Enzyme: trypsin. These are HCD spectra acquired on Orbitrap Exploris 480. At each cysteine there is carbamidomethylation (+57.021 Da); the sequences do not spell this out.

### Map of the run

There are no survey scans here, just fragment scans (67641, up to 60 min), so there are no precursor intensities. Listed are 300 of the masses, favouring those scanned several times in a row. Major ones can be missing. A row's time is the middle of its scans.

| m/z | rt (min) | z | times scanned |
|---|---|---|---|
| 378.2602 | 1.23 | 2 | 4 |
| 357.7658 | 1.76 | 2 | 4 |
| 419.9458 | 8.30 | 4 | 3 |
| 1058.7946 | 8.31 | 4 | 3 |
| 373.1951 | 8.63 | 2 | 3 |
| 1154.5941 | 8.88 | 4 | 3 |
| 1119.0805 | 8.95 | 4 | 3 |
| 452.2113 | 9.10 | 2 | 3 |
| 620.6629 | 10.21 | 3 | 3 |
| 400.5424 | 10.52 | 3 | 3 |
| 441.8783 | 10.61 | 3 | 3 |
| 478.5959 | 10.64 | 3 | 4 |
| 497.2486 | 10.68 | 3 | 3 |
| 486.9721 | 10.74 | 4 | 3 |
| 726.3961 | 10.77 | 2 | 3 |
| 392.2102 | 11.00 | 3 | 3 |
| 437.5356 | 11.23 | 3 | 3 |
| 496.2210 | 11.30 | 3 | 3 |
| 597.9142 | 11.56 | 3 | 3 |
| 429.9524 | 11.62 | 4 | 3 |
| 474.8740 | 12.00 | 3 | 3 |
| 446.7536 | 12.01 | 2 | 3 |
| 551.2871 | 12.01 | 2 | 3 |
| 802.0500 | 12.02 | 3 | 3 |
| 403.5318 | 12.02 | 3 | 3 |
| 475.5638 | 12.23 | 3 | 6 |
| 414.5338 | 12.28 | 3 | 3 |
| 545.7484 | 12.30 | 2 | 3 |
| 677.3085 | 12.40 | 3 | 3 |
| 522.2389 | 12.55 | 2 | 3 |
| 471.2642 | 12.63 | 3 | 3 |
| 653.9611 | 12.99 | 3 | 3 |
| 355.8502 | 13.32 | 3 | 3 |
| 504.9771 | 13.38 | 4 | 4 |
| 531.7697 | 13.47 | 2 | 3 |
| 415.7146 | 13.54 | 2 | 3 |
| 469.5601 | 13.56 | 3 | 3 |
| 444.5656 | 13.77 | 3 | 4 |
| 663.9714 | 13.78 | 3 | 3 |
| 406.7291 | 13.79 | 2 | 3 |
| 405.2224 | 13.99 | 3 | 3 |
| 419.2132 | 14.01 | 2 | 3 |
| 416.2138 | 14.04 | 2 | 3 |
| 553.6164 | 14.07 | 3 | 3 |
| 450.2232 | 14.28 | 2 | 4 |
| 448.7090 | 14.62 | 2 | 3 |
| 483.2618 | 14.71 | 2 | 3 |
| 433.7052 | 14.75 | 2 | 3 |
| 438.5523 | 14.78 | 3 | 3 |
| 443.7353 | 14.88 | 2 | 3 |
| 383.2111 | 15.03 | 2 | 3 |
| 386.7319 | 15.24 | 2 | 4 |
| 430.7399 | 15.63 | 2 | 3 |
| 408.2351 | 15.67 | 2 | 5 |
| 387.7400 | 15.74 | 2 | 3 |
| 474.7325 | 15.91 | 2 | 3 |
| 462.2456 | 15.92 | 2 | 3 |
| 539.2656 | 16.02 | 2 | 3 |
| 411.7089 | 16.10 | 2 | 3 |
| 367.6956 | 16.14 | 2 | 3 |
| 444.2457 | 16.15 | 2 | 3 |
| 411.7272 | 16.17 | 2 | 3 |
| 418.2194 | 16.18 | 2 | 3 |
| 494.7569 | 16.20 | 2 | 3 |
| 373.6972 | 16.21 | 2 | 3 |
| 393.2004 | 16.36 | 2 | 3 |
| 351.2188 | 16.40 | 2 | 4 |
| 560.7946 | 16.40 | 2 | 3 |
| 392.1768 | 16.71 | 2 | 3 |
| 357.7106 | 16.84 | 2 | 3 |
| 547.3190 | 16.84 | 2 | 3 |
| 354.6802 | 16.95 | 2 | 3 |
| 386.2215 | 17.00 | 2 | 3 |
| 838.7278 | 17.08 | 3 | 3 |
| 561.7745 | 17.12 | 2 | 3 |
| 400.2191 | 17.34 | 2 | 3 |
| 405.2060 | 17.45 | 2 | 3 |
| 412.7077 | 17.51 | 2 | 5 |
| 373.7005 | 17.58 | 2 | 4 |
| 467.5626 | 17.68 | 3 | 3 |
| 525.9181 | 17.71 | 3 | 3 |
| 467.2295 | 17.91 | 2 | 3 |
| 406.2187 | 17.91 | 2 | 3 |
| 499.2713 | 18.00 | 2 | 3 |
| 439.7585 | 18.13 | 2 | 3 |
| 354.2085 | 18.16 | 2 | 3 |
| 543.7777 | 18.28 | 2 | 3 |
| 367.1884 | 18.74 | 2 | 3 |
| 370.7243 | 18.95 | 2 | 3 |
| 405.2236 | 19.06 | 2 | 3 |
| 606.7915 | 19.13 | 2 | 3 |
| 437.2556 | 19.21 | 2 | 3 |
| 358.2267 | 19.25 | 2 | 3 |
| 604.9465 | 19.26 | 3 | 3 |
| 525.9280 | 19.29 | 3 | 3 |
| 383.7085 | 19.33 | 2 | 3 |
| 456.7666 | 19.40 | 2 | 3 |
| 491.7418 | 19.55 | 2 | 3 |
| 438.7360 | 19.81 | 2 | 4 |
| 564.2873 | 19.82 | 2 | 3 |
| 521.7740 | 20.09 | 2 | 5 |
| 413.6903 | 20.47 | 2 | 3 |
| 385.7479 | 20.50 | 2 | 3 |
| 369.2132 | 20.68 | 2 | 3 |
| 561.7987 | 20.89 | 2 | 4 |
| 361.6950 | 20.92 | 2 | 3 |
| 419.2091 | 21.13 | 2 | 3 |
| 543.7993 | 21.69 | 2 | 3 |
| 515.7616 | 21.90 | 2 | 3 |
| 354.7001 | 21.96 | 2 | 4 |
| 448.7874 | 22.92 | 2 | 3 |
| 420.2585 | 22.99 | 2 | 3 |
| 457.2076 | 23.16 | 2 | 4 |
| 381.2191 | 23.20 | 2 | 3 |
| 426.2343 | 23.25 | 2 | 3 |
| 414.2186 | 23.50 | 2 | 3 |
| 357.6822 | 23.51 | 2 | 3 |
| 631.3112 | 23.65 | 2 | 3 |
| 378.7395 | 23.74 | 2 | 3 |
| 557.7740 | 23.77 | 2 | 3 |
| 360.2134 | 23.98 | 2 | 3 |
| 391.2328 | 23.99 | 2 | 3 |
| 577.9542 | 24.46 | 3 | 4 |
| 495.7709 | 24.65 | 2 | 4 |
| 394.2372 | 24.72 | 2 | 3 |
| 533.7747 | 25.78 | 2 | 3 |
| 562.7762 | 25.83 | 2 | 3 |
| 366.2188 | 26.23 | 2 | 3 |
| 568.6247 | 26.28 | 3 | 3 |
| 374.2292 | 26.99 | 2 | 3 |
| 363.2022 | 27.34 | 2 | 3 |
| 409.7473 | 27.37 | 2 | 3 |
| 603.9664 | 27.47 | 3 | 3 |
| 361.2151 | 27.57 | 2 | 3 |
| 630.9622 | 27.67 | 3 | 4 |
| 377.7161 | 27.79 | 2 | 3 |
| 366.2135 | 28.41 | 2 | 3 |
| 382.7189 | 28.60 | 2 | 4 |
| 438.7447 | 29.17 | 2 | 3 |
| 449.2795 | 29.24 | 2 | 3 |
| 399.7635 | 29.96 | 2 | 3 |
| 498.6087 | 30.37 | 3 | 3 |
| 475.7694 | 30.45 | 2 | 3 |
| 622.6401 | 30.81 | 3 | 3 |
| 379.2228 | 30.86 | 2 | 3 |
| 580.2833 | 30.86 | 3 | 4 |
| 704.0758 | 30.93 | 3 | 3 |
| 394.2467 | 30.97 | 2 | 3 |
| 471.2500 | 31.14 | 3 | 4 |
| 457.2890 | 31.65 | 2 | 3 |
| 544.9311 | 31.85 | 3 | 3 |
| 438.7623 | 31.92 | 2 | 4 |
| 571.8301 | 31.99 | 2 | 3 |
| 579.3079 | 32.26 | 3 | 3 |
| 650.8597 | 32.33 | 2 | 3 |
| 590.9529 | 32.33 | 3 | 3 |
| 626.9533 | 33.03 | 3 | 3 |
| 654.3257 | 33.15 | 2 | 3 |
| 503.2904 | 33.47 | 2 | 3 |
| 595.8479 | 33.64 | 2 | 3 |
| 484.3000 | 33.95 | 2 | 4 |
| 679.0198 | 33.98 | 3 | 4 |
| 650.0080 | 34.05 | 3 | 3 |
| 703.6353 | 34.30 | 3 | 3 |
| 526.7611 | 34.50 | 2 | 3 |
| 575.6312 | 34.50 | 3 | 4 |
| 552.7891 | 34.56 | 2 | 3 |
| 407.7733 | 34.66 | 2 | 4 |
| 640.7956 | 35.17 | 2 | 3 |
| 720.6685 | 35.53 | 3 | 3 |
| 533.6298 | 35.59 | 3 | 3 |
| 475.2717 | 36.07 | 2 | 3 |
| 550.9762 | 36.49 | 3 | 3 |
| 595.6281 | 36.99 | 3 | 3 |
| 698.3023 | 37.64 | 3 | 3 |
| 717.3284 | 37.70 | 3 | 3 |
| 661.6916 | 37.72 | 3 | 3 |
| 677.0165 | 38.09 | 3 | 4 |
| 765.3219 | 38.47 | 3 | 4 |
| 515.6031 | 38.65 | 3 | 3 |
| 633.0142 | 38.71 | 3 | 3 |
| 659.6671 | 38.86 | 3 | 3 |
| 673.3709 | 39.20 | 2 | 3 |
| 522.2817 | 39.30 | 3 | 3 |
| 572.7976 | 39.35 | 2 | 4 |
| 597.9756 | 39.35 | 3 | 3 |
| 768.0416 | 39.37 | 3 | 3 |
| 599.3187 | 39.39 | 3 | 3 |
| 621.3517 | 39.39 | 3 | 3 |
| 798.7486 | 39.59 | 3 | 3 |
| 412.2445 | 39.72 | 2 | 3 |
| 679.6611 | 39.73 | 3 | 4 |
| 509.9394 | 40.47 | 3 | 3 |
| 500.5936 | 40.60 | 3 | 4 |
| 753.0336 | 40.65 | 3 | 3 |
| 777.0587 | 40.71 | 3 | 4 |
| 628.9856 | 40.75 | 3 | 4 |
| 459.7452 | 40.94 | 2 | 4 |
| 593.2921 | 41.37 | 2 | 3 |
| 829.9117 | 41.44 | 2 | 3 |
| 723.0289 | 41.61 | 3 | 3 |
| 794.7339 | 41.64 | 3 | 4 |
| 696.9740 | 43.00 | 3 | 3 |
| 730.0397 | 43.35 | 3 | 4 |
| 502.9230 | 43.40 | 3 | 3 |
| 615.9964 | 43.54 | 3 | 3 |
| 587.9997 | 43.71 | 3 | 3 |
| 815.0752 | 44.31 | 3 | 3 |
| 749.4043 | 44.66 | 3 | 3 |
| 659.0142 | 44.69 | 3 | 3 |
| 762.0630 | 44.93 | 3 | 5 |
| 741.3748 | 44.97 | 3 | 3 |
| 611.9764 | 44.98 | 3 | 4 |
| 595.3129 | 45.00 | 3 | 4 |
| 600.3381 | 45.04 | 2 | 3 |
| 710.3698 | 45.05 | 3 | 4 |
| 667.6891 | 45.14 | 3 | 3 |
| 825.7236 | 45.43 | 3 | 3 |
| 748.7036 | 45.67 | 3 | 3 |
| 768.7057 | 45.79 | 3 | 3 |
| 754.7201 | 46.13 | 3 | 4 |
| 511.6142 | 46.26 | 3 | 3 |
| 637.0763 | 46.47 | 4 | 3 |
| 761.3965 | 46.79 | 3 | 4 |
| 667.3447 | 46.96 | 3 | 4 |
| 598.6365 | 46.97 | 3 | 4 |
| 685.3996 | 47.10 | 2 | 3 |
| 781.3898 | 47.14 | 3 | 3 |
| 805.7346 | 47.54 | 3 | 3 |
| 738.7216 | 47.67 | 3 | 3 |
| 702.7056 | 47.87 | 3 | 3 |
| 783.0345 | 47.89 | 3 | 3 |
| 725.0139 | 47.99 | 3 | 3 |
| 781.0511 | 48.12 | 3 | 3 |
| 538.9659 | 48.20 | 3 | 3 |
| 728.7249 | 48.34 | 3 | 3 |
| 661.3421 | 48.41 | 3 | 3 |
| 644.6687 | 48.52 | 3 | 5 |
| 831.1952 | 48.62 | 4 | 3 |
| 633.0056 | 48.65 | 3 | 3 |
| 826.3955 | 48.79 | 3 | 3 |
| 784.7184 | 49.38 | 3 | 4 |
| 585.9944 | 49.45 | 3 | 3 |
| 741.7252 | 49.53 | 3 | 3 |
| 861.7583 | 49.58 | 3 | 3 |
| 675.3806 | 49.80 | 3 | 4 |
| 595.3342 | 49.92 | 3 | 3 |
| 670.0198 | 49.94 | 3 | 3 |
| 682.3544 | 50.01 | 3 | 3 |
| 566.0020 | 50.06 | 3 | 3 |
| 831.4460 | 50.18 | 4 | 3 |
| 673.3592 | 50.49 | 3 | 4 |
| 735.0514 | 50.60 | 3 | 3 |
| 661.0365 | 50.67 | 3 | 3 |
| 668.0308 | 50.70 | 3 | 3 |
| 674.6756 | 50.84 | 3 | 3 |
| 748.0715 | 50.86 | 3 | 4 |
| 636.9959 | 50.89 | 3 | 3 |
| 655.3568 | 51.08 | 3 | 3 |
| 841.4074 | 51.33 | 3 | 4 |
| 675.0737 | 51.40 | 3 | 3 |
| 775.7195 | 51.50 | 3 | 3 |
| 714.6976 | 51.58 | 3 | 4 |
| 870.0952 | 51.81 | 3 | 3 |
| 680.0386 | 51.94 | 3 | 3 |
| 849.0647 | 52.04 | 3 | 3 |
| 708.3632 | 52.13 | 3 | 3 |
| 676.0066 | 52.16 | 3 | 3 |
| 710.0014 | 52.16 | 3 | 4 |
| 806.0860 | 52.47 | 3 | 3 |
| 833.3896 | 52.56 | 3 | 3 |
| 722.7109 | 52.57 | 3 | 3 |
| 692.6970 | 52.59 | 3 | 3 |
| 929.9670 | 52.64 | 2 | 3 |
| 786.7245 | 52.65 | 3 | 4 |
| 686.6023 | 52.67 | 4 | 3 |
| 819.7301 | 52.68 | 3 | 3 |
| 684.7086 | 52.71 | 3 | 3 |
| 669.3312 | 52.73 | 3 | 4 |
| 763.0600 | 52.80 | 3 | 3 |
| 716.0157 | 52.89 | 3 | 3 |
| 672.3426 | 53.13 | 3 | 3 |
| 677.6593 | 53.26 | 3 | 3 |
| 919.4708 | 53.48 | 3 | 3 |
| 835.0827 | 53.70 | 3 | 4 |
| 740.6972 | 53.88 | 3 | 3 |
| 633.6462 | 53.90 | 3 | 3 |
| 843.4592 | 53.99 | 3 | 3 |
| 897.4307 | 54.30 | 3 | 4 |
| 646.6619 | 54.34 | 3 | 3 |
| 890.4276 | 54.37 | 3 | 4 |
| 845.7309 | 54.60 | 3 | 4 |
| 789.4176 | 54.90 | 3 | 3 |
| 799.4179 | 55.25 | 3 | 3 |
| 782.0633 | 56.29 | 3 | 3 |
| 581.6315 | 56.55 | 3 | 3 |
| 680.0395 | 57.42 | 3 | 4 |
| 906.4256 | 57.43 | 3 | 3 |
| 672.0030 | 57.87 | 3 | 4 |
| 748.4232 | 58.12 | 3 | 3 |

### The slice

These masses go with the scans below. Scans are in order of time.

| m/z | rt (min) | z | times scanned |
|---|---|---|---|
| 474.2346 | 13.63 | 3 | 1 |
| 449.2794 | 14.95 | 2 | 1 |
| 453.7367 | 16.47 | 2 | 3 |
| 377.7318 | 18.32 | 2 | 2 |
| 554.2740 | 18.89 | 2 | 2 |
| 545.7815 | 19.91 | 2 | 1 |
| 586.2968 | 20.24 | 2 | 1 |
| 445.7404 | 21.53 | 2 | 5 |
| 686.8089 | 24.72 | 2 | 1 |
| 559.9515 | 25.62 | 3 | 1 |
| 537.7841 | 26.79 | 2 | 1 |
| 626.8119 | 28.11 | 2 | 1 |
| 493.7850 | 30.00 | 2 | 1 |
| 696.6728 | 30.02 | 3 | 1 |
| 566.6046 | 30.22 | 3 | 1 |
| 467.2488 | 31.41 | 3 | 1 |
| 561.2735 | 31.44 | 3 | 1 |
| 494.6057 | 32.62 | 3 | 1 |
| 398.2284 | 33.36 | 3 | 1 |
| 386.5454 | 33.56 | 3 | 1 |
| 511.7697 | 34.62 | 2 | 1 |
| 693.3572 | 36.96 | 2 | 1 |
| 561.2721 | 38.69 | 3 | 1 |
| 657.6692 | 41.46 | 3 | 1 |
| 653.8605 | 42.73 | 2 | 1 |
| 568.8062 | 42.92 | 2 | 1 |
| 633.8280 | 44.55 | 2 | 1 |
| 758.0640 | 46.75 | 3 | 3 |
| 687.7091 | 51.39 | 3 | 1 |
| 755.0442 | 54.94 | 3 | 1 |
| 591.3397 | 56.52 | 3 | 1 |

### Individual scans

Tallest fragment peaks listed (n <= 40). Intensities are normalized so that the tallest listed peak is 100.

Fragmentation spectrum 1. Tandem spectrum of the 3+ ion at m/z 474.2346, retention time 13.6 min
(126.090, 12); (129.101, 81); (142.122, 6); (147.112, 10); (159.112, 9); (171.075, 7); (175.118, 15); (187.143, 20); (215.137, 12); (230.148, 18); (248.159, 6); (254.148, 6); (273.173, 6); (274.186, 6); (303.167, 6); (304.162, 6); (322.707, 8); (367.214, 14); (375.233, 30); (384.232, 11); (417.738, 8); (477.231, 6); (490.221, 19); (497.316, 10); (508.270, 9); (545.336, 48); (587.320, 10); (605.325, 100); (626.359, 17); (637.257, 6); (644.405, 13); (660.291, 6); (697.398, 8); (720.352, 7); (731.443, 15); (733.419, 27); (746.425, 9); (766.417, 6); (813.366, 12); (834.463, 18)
Best match: RQVLEASM[Oxidation]GEER (confidence 0.99)
Peak assignments:
175.118  y1
304.162  y2
490.221  y4
637.257  y5
384.232  b3
497.316  b4
626.359  b5
697.398  b6
660.291  y6-CH4SO
766.417  b7-H2O

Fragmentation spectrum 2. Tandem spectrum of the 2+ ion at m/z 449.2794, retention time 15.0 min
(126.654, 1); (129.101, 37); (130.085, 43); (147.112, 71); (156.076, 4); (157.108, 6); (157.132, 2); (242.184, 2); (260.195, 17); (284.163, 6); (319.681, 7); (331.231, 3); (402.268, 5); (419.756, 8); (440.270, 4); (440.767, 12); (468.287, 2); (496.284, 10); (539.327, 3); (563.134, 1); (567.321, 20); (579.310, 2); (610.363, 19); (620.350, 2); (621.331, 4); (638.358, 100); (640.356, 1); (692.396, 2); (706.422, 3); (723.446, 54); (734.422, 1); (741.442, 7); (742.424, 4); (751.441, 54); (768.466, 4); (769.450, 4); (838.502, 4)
Best match: RPLEAAIK (confidence 0.98)
Peak assignments:
147.112  y1
260.195  y2
331.231  y3
402.268  y4
741.442  y7
496.284  b4
567.321  b5
284.163  b5++
638.358  b6
319.681  b6++
751.441  b7
129.101  y1-H2O
130.085  y1-NH3
242.184  y2-H2O
620.350  b6-H2O
621.331  b6-NH3
468.287  a4
539.327  a5
610.363  a6
723.446  a7
440.270  parent-H2O++
440.767  parent-NH3++

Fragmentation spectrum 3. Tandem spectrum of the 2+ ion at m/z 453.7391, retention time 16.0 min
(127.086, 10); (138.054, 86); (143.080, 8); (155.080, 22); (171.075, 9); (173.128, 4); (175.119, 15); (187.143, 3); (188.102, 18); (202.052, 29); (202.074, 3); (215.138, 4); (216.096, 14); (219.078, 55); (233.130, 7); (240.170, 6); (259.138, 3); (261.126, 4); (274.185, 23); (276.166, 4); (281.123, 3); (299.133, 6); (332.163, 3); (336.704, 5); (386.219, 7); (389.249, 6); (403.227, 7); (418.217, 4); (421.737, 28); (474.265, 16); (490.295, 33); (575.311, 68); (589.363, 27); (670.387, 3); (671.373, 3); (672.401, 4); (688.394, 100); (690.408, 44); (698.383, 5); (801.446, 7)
Best match: AM[Oxidation]ITAEVR (confidence 0.99)
Peak assignments:
175.119  y1
274.185  y2
403.227  y3
474.265  y4
575.311  y5
688.394  y6
418.217  y7++
219.078  b2
332.163  b3
670.387  y6-H2O
671.373  y6-NH3
386.219  y7-CH4SO++
155.080  b2-CH4SO
421.737  parent-CH4SO++
187.143  int. IT-CO
215.138  int. IT
233.130  int. M[Oxidation]I-CO
261.126  int. M[Oxidation]I
Further peaks fit a co-eluting peptide: NTTVTLTR (2+), giving b2 216.096, y2 276.166, y3 389.249, y4 490.295, y5 589.363, y6 690.408

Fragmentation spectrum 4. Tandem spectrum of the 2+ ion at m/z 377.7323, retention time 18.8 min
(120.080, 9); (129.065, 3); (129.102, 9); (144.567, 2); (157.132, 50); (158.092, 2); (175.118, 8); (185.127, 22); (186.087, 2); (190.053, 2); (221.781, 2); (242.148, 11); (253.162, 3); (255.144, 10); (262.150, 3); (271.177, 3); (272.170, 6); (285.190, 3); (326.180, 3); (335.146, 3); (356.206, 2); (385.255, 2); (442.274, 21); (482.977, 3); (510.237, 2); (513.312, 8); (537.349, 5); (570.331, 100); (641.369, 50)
Best match: LAGAGLPR (confidence 0.99)
Peak assignments:
175.118  y1
272.170  y2
385.255  y3
442.274  y4
513.312  y5
570.331  y6
641.369  y7
185.127  b2
242.148  b3
158.092  y1-NH3
255.144  y2-NH3
157.132  a2
129.065  int. AG
186.087  int. GAG

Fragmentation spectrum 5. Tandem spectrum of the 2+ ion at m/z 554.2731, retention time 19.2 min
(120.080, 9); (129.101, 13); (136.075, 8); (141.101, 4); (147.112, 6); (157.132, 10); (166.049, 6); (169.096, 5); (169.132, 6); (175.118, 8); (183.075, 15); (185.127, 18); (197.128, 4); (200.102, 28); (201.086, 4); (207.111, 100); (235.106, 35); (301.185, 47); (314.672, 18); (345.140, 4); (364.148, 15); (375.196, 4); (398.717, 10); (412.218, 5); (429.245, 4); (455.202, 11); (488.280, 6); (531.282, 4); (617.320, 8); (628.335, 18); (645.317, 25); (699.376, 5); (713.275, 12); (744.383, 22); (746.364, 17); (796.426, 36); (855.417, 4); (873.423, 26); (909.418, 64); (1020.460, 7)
Best match: SFEVSEQPGK (confidence 0.90)
Peak assignments:
147.112  y1
301.185  y3
429.245  y4
645.317  y6
744.383  y7
873.423  y8
235.106  b2
364.148  b3
129.101  y1-H2O
412.218  y4-NH3
855.417  y8-H2O
207.111  a2
345.140  int. SEQ
120.080  imm(F)

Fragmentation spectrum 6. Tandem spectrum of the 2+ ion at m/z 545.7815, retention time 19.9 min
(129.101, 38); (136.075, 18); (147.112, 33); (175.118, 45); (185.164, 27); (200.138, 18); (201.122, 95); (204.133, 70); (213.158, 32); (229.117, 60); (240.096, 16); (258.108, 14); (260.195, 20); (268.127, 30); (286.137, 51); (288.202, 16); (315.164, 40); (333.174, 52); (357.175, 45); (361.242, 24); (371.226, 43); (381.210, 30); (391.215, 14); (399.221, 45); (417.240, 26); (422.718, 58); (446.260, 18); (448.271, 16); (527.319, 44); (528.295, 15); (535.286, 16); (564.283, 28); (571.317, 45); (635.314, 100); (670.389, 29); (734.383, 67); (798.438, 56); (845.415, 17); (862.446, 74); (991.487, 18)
Best match: VEQVAM[Oxidation]ELR (confidence 0.99)
Peak assignments:
175.118  y1
288.202  y2
417.240  y3
564.283  y4
635.314  y5
734.383  y6
862.446  y7
991.487  y8
229.117  b2
357.175  b3
571.317  y5-CH4SO
670.389  y6-CH4SO
798.438  y7-CH4SO
845.415  y7-NH3
422.718  y7-H2O++
201.122  a2
240.096  int. EQ-H2O
258.108  int. EQ

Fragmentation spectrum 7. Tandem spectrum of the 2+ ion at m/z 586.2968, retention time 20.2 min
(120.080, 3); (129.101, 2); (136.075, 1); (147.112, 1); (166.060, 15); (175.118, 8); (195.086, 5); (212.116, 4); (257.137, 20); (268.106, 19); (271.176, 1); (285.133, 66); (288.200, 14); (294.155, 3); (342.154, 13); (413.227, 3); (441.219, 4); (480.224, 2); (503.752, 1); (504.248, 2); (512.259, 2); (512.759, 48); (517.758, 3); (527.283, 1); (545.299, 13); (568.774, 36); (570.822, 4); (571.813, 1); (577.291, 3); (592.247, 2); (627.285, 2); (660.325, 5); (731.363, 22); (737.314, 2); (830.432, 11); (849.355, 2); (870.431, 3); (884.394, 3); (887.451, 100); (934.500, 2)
Best match: FHGVADQELR (confidence 0.99)
Peak assignments:
175.118  y1
288.200  y2
545.299  y4
660.325  y5
731.363  y6
830.432  y7
887.451  y8
512.759  y9++
285.133  b2
342.154  b3
441.219  b4
512.259  b5
627.285  b6
271.176  y2-NH3
870.431  y8-NH3
503.752  y9-H2O++
504.248  y9-NH3++
257.137  a2
413.227  a4
577.291  parent-H2O++
195.086  int. HG
294.155  int. HGV
120.080  imm(F)

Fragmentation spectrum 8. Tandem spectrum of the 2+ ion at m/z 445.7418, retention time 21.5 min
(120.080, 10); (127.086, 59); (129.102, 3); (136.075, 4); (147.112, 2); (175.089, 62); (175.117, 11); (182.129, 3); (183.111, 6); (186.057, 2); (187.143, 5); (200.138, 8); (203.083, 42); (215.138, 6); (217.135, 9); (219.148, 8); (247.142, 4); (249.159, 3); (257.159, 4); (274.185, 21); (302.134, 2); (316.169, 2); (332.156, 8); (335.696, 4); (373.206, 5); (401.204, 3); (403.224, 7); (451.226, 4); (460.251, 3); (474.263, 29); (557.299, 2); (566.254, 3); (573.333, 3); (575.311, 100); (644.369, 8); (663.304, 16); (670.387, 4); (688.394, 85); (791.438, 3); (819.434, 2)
Relative to scan 3, this peptide measures about 15.99 Da lighter. Recurring here: that scan's y1, y2, y3, y4, y5 and y6. Shifted by that mass: scan 3's b2 to 203.083, b3 to 316.169.
Best match: AMITAEVR (confidence 0.99)
Peak assignments:
175.117  y1
274.185  y2
403.224  y3
474.263  y4
575.311  y5
688.394  y6
819.434  y7
203.083  b2
316.169  b3
257.159  y2-NH3
557.299  y5-H2O
670.387  y6-H2O
335.696  y6-H2O++
175.089  a2
187.143  int. IT-CO
215.138  int. IT
302.134  int. TAE

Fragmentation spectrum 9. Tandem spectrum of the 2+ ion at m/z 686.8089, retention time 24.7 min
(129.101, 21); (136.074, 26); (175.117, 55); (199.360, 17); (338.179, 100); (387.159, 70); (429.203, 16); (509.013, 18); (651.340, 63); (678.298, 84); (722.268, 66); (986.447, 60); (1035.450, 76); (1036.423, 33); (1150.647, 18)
Best match: RDDGYDIAEYR (confidence 0.90)
Peak assignments:
175.117  y1
338.179  y2
651.340  y5
986.447  y8
387.159  b3
722.268  b6
136.074  imm(Y)

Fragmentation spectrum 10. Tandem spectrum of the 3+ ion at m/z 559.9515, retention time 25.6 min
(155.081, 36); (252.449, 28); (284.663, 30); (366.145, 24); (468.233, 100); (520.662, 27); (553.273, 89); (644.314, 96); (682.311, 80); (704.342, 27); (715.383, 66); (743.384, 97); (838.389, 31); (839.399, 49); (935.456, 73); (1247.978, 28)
Best match: IRNEMVPGVEGGYTR (confidence 0.90)
Peak assignments:
553.273  y5
682.311  y6
838.389  y8
935.456  y9
468.233  y9++
644.314  b5
743.384  b6
155.081  int. PG

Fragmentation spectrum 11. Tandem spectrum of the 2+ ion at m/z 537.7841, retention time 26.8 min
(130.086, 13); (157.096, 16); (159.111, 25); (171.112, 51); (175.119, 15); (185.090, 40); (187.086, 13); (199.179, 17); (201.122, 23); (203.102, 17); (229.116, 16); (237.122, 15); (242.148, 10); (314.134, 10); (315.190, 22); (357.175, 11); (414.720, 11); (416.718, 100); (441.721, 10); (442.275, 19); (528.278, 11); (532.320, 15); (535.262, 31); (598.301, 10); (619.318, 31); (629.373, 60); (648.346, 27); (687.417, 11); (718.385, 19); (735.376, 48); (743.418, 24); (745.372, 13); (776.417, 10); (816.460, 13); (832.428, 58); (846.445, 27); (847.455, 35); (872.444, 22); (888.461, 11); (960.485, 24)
Compared with scan 6, the neutral mass is about 15.99 Da lighter. Recurring here: scan 6's b2, b3 and y1. Shifted by that mass: scan 6's y5 to 619.318, y6 to 718.385, y7 to 846.445.
Best match: VEQVAMELR (confidence 0.95)
Peak assignments:
175.119  y1
619.318  y5
718.385  y6
846.445  y7
229.116  b2
357.175  b3
414.720  y7-H2O++
201.122  a2

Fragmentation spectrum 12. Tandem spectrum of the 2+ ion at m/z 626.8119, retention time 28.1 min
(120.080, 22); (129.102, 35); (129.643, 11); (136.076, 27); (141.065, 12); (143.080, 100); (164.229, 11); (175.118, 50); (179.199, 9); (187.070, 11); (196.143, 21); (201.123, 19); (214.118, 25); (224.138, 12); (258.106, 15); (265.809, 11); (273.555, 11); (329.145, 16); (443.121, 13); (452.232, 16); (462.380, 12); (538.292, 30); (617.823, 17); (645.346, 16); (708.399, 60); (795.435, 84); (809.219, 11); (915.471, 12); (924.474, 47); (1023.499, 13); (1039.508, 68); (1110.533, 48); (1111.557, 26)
Best match: AAADESGLSLYR (confidence 0.99)
Peak assignments:
175.118  y1
538.292  y4
708.399  y6
795.435  y7
924.474  y8
1039.508  y9
1110.533  y10
143.080  b2
214.118  b3
329.145  b4
187.070  int. AD
201.123  int. LS
258.106  int. AAD
136.076  imm(Y)

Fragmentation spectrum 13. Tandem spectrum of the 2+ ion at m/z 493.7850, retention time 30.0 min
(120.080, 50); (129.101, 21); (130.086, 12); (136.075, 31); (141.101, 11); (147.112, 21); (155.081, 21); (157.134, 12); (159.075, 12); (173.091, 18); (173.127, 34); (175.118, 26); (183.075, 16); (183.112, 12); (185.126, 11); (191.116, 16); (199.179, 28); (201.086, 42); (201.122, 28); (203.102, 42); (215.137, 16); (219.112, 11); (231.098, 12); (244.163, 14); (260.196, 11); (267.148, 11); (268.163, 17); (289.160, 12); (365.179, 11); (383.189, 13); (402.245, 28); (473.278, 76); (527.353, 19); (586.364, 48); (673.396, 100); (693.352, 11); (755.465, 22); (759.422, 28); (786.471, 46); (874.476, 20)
Best match: EALSLALNR (confidence 0.99)
Peak assignments:
175.118  y1
289.160  y2
402.245  y3
473.278  y4
586.364  y5
673.396  y6
201.086  b2
183.075  b2-H2O
383.189  b4-H2O
173.091  a2
157.134  int. AL-CO
173.127  int. LS-CO
183.112  int. LS-H2O
185.126  int. AL
201.122  int. LS

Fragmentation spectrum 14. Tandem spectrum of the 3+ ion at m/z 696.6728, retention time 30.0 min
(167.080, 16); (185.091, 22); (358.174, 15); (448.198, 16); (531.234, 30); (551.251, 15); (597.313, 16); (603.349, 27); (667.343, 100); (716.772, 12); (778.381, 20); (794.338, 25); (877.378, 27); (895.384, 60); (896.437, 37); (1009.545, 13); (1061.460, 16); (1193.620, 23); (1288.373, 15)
Best match: LGHNEQDTPSLTQPLM[Oxidation]YK (confidence 0.90)
Peak assignments:
667.343  y5
896.437  y7
1009.545  y8
1193.620  y10
597.313  y10++
551.251  b5
794.338  b7
895.384  b8
448.198  b8++
603.349  y5-CH4SO
778.381  y6-NH3
877.378  b8-H2O
1061.460  b10-H2O
531.234  b10-H2O++
167.080  int. PS-H2O
185.091  int. PS
358.174  int. PLM[Oxidation]

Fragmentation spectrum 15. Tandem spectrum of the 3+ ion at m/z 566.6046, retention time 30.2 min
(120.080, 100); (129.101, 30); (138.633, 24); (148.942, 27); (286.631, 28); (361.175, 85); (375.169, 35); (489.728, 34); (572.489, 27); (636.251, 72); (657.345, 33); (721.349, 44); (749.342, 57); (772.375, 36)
Best match: M[Oxidation]VHHDIIDAIENM[Oxidation]K (confidence 0.60); or another sequence or form (confidence 0.40)
Peak assignments:
721.349  y6
361.175  y6++
636.251  b5
749.342  b6
375.169  b6++
129.101  y1-H2O
772.375  y7-CH4SO

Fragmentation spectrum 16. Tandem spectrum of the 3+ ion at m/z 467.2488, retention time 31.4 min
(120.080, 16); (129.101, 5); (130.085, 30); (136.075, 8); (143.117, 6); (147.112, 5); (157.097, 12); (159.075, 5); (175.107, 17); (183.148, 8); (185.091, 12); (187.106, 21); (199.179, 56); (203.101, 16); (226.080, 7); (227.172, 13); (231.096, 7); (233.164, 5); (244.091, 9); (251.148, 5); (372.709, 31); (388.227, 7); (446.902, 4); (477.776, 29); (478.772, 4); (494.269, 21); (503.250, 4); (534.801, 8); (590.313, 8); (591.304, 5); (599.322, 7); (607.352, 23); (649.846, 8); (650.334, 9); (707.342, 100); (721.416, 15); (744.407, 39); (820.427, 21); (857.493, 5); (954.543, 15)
Best match: TTENPIHITAFR (confidence 0.99)
Peak assignments:
494.269  y4
607.352  y5
744.407  y6
372.709  y6++
857.493  y7
954.543  y8
477.776  y8++
534.801  y9++
599.322  y10++
649.846  y11++
203.101  b2
590.313  y10-H2O++
185.091  b2-H2O
175.107  a2
226.080  int. EN-H2O
231.096  int. TE
244.091  int. EN
251.148  int. IH
120.080  imm(F)

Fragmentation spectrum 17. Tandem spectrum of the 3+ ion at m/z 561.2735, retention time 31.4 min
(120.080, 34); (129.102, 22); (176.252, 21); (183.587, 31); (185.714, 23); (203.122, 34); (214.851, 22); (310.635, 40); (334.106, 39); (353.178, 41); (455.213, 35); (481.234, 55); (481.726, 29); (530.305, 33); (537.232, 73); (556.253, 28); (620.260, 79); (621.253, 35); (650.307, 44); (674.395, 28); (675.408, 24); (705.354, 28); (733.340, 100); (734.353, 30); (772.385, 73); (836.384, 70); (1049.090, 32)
Best match: MVHHDIIDAIENM[Oxidation]K (confidence 0.90)
Peak assignments:
537.232  y4
650.307  y5
836.384  y7
620.260  b5
310.635  b5++
733.340  b6
481.234  b8++
129.102  y1-H2O
772.385  y7-CH4SO
203.122  a2
705.354  a6

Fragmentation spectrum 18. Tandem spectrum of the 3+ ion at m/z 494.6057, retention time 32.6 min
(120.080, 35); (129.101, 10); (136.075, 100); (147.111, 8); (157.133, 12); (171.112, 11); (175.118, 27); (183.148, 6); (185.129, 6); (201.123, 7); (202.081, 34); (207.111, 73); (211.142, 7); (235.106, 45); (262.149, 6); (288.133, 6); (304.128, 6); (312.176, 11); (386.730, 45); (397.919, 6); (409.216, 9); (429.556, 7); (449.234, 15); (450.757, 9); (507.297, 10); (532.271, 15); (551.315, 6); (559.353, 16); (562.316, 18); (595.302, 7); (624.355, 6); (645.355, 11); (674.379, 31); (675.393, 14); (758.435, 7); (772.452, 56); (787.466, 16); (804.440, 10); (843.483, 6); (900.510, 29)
Best match: YASFLGAPIIHHR (confidence 0.99)
Peak assignments:
175.118  y1
312.176  y2
449.234  y3
562.316  y4
772.452  y6
386.730  y6++
843.483  y7
900.510  y8
450.757  y8++
507.297  y9++
624.355  y11++
235.106  b2
304.128  b3-H2O
207.111  a2
171.112  int. LG
183.148  int. PI-CO
211.142  int. PI
120.080  imm(F)
136.075  imm(Y)

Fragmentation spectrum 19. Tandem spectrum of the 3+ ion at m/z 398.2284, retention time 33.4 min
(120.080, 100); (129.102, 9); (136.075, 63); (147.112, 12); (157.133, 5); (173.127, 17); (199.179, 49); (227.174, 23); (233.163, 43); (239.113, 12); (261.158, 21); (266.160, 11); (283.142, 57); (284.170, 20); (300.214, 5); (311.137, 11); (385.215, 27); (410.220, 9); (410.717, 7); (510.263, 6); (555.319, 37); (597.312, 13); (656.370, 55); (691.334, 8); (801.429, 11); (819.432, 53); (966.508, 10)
Best match: ILFYTGITHK (confidence 0.99)
Peak assignments:
147.112  y1
284.170  y2
385.215  y3
555.319  y5
656.370  y6
819.432  y7
410.220  y7++
966.508  y8
227.174  b2
129.102  y1-H2O
266.160  y2-H2O
801.429  y7-H2O
199.179  a2
233.163  int. LF-CO
239.113  int. TH
261.158  int. LF
283.142  int. FY-CO
311.137  int. FY
120.080  imm(F)
136.075  imm(Y)

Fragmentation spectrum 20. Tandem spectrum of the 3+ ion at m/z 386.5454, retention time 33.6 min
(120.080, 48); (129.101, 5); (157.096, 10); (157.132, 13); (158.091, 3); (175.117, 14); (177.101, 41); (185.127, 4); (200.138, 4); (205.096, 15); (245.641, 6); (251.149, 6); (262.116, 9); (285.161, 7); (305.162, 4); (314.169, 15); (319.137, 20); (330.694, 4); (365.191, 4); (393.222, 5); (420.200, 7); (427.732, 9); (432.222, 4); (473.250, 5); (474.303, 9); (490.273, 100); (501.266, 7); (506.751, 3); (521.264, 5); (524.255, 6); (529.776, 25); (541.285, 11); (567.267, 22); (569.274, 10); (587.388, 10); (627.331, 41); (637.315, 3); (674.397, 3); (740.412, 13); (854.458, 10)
Best match: VGFNLHPAFR (confidence 0.99)
Peak assignments:
175.117  y1
393.222  y3
490.273  y4
245.641  y4++
627.331  y5
314.169  y5++
740.412  y6
854.458  y7
427.732  y7++
501.266  y8++
529.776  y9++
157.096  b2
158.091  y1-NH3
473.250  y4-NH3
521.264  y9-NH3++
129.101  a2
177.101  int. GF-CO
205.096  int. GF
251.149  int. LH
262.116  int. FN
319.137  int. GFN
365.191  int. NLH
432.222  int. GFNL
120.080  imm(F)

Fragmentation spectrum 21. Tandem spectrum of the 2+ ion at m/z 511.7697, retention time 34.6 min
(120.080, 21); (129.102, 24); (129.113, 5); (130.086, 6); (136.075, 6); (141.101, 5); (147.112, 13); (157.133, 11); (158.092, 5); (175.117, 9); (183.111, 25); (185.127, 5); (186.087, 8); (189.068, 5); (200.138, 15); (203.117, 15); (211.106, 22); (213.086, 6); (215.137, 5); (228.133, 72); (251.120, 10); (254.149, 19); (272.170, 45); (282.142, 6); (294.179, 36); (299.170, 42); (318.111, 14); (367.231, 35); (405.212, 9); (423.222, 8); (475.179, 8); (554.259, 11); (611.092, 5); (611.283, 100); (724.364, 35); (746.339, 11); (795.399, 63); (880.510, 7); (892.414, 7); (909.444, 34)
Best match: LNAIGMEFK (confidence 0.99)
Peak assignments:
147.112  y1
294.179  y2
423.222  y3
554.259  y4
611.283  y5
724.364  y6
795.399  y7
909.444  y8
228.133  b2
299.170  b3
129.102  y1-H2O
130.086  y1-NH3
405.212  y3-H2O
892.414  y8-NH3
211.106  b2-NH3
282.142  b3-NH3
200.138  a2
157.133  int. AI-CO
158.092  int. NA-CO
185.127  int. AI
186.087  int. NA
189.068  int. GM
318.111  int. GME
120.080  imm(F)

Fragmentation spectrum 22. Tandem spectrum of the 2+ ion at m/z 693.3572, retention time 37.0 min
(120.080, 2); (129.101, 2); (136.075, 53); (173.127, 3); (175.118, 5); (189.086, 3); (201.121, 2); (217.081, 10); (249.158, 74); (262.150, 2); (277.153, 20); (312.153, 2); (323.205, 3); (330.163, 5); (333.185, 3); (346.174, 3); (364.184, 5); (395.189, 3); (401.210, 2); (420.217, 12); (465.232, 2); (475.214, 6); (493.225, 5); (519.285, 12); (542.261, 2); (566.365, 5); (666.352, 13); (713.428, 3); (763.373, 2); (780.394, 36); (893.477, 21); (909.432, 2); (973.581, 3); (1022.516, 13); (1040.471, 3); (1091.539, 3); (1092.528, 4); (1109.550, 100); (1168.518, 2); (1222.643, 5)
Best match: YISEINFVSASR (confidence 0.99)
Peak assignments:
175.118  y1
262.150  y2
333.185  y3
420.217  y4
519.285  y5
666.352  y6
780.394  y7
893.477  y8
1022.516  y9
1109.550  y10
1222.643  y11
277.153  b2
364.184  b3
493.225  b4
763.373  y7-NH3
1091.539  y10-H2O
1092.528  y10-NH3
346.174  b3-H2O
475.214  b4-H2O
249.158  a2
465.232  a4
173.127  int. IS-CO
189.086  int. SE-CO
201.121  int. IS
217.081  int. SE
312.153  int. ISE-H2O
330.163  int. ISE
120.080  imm(F)
136.075  imm(Y)

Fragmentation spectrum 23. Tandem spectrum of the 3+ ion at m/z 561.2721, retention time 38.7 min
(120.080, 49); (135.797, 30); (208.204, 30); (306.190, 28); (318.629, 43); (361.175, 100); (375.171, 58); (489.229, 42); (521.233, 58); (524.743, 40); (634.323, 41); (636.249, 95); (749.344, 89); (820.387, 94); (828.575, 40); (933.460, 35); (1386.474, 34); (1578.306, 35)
Best match: M[Oxidation]VHHDIIDAIENMK (confidence 0.90)
Peak assignments:
634.323  y5
820.387  y7
933.460  y8
521.233  b4
636.249  b5
318.629  b5++
749.344  b6
375.171  b6++
489.229  b8++
524.743  b9++

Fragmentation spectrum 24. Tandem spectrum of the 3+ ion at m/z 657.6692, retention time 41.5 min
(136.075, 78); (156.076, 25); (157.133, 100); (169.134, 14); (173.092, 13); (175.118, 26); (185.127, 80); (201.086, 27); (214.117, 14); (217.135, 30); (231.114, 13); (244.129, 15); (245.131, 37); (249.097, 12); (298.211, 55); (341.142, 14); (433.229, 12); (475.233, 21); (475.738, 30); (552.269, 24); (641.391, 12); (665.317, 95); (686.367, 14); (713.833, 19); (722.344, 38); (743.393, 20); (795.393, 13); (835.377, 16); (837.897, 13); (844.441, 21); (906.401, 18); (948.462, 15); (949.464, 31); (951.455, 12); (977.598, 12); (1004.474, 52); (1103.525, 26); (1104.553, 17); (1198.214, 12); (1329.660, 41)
Best match: AILMVNPEVCTGHLNFR (confidence 0.99)
Peak assignments:
175.118  y1
686.367  y5
743.393  y6
844.441  y7
1004.474  y8
1103.525  y9
552.269  y9++
1329.660  y11
665.317  y11++
722.344  y12++
185.127  b2
298.211  b3
713.833  y12-NH3++
157.133  a2
214.117  int. VN
217.135  int. LM-CO
231.114  int. MV
245.131  int. LM
341.142  int. NPE

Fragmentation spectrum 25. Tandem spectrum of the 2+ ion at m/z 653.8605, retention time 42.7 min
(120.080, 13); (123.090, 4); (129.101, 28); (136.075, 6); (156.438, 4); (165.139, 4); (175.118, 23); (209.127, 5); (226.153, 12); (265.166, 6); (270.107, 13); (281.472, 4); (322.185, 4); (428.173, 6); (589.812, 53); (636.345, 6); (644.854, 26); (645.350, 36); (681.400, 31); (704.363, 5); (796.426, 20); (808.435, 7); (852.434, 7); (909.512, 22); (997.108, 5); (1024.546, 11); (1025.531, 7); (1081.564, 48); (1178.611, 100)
Best match: KPGDIDFFIVR (confidence 0.99)
Peak assignments:
175.118  y1
681.400  y5
796.426  y6
909.512  y7
1024.546  y8
1081.564  y9
1178.611  y10
589.812  y10++
226.153  b2
209.127  b2-NH3
265.166  b3-H2O
644.854  parent-H2O++
645.350  parent-NH3++
270.107  int. PGD
120.080  imm(F)

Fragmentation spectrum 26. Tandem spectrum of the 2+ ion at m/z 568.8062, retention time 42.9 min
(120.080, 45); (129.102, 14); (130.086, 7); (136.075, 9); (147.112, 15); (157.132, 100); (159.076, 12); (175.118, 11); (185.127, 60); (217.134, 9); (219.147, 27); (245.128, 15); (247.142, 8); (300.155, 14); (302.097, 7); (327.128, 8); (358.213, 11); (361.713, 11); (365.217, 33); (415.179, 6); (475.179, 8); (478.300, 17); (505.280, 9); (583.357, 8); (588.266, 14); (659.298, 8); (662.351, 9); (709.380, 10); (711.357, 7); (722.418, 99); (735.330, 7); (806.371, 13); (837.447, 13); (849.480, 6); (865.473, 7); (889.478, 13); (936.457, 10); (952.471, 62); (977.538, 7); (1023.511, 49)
Best match: LADDPFLFAK (confidence 0.90)
Peak assignments:
147.112  y1
365.217  y3
478.300  y4
722.418  y6
361.713  y6++
837.447  y7
952.471  y8
1023.511  y9
185.127  b2
300.155  b3
415.179  b4
659.298  b6
129.102  y1-H2O
130.086  y1-NH3
157.132  a2
217.134  int. PF-CO
245.128  int. PF
302.097  int. ADD
358.213  int. PFL
475.179  int. DDPF
505.280  int. PFLF
120.080  imm(F)

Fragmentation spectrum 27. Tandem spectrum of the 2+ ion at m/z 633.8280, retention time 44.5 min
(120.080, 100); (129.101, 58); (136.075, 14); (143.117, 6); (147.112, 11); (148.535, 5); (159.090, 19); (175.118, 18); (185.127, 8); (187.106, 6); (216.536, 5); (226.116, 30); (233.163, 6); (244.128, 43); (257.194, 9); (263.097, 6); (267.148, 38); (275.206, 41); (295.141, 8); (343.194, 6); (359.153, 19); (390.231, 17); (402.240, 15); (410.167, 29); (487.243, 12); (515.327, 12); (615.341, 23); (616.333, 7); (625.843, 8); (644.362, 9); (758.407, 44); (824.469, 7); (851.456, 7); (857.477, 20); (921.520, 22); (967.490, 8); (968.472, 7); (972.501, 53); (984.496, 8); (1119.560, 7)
Best match: FFDVNELGGLR (confidence 0.99)
Peak assignments:
175.118  y1
402.240  y4
515.327  y5
644.362  y6
758.407  y7
857.477  y8
972.501  y9
1119.560  y10
295.141  b2
410.167  b3
267.148  a2
120.080  imm(F)

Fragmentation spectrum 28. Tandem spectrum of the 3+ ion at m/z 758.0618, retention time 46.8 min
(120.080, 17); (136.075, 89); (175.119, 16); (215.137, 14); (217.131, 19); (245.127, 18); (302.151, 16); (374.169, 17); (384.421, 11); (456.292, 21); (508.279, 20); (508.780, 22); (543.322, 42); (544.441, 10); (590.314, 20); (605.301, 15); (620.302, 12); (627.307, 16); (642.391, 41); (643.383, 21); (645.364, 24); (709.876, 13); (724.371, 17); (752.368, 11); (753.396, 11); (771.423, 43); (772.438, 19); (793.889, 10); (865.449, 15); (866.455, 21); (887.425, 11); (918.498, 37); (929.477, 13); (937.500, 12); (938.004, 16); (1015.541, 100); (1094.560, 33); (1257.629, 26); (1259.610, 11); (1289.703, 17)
Best match: LEQPHFITQYPFEVSPLAR (confidence 0.99)
Peak assignments:
175.119  y1
456.292  y4
543.322  y5
642.391  y6
771.423  y7
918.498  y8
1015.541  y9
508.279  y9++
605.301  b5
752.368  b6
865.449  b7
1094.560  b9
1257.629  b10
620.302  b10-H2O++
215.137  a2
724.371  a6
217.131  int. PF-CO
245.127  int. PF
374.169  int. PFE
120.080  imm(F)
136.075  imm(Y)
508.780  y9++ isotope

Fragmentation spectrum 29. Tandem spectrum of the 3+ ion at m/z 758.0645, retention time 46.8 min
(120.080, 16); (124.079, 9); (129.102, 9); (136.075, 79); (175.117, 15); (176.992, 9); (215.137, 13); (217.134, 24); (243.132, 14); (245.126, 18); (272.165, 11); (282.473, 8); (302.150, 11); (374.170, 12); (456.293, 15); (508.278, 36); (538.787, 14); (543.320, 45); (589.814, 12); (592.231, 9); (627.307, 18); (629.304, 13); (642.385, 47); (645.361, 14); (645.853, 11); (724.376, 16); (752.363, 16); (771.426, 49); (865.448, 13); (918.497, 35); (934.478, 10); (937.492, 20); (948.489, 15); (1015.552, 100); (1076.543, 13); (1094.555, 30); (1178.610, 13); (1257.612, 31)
Same precursor as scan 28 and at about the same time. The peaks in common include that scan's y1, y4, y5, y6, y7, y8, y9 and y9++.
Best match: LEQPHFITQYPFEVSPLAR (confidence 0.99)
Peak assignments:
175.117  y1
456.293  y4
543.320  y5
272.165  y5++
642.385  y6
771.426  y7
918.497  y8
1015.552  y9
508.278  y9++
1178.610  y10
589.814  y10++
243.132  b2
752.363  b6
865.448  b7
1094.555  b9
1257.612  b10
629.304  b10++
948.489  b8-H2O
1076.543  b9-H2O
215.137  a2
724.376  a6
217.134  int. PF-CO
245.126  int. PF
374.170  int. PFE
120.080  imm(F)
136.075  imm(Y)

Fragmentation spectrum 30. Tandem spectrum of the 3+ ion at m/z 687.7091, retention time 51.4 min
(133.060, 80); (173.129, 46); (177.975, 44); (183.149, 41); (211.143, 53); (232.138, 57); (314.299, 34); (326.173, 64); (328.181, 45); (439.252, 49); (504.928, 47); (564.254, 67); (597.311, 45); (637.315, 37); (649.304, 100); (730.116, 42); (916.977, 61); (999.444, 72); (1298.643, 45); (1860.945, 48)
Best match: LPLDVLIGLGAGSEEHIDGR (confidence 0.45); or LPLDVLLGLGAGSEEHIDGR (confidence 0.45)
Peak assignments for the leading candidate:
232.138  y2
597.311  y5
999.444  y9
564.254  y11++
649.304  y13++
211.143  b2
439.252  b4
916.977  y18-H2O++
183.149  a2

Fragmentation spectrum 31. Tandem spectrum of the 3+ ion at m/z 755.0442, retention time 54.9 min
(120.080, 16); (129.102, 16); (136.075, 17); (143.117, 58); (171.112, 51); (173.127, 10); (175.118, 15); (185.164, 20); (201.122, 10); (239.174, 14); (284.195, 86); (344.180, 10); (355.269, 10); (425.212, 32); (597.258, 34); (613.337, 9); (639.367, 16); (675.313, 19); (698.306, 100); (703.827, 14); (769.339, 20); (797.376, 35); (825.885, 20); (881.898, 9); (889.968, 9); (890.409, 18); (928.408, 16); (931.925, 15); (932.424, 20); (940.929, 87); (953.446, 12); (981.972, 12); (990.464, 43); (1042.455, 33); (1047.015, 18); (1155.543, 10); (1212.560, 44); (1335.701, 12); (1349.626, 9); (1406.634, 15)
Best match: GLLVTELMGHGLNMVTGDYSR (confidence 0.99)
Peak assignments:
175.118  y1
425.212  y3
597.258  y5
698.306  y6
797.376  y7
928.408  y8
1042.455  y9
1155.543  y10
1212.560  y11
1349.626  y12
675.313  y12++
1406.634  y13
703.827  y13++
769.339  y14++
825.885  y15++
890.409  y16++
940.929  y17++
990.464  y18++
1047.015  y19++
171.112  b2
284.195  b3
1335.701  b13
881.898  y16-NH3++
931.925  y17-H2O++
932.424  y17-NH3++
143.117  a2
173.127  int. VT-CO
201.122  int. VT
344.180  int. TEL
136.075  imm(Y)

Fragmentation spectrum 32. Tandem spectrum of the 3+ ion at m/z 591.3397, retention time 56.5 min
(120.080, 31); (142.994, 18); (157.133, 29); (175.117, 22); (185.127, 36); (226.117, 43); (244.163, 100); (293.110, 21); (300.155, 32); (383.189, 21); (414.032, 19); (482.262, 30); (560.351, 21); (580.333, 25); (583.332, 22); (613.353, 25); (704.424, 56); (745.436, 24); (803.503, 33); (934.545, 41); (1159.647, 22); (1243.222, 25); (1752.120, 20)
Best match: LADLTVPQMVLSFIPK (confidence 0.90)
Peak assignments:
244.163  y2
704.424  y6
803.503  y7
934.545  y8
1159.647  y10
580.333  y10++
185.127  b2
300.155  b3
613.353  b6
157.133  a2
226.117  int. PQ
120.080  imm(F)

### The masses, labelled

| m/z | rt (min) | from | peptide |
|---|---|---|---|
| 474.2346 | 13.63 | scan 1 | RQVLEASM[Oxidation]GEER |
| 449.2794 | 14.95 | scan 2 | RPLEAAIK |
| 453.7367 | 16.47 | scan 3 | AM[Oxidation]ITAEVR |
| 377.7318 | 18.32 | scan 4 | LAGAGLPR |
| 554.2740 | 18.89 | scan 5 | SFEVSEQPGK |
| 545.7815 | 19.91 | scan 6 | VEQVAM[Oxidation]ELR |
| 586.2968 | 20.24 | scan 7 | FHGVADQELR |
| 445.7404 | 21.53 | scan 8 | AMITAEVR |
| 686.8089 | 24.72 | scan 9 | RDDGYDIAEYR |
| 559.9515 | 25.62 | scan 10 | IRNEMVPGVEGGYTR |
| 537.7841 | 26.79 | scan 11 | VEQVAMELR |
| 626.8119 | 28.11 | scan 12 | AAADESGLSLYR |
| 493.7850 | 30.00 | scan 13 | EALSLALNR |
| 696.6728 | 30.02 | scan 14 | LGHNEQDTPSLTQPLM[Oxidation]YK |
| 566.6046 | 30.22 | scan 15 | M[Oxidation]VHHDIIDAIENM[Oxidation]K (uncertain) |
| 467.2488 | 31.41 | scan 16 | TTENPIHITAFR |
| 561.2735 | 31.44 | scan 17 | MVHHDIIDAIENM[Oxidation]K |
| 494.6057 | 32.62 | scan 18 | YASFLGAPIIHHR |
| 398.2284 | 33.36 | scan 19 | ILFYTGITHK |
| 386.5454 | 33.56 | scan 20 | VGFNLHPAFR |
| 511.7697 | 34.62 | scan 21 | LNAIGMEFK |
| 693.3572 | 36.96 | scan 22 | YISEINFVSASR |
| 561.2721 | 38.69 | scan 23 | M[Oxidation]VHHDIIDAIENMK |
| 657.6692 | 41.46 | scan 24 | AILMVNPEVCTGHLNFR |
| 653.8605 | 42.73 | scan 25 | KPGDIDFFIVR |
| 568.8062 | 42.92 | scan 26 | LADDPFLFAK |
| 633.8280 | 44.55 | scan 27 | FFDVNELGGLR |
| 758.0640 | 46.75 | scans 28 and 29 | LEQPHFITQYPFEVSPLAR |
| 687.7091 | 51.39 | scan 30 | LPLDVLIGLGAGSEEHIDGR (I or L uncertain) |
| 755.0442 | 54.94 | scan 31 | GLLVTELMGHGLNMVTGDYSR |
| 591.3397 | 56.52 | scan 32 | LADLTVPQMVLSFIPK |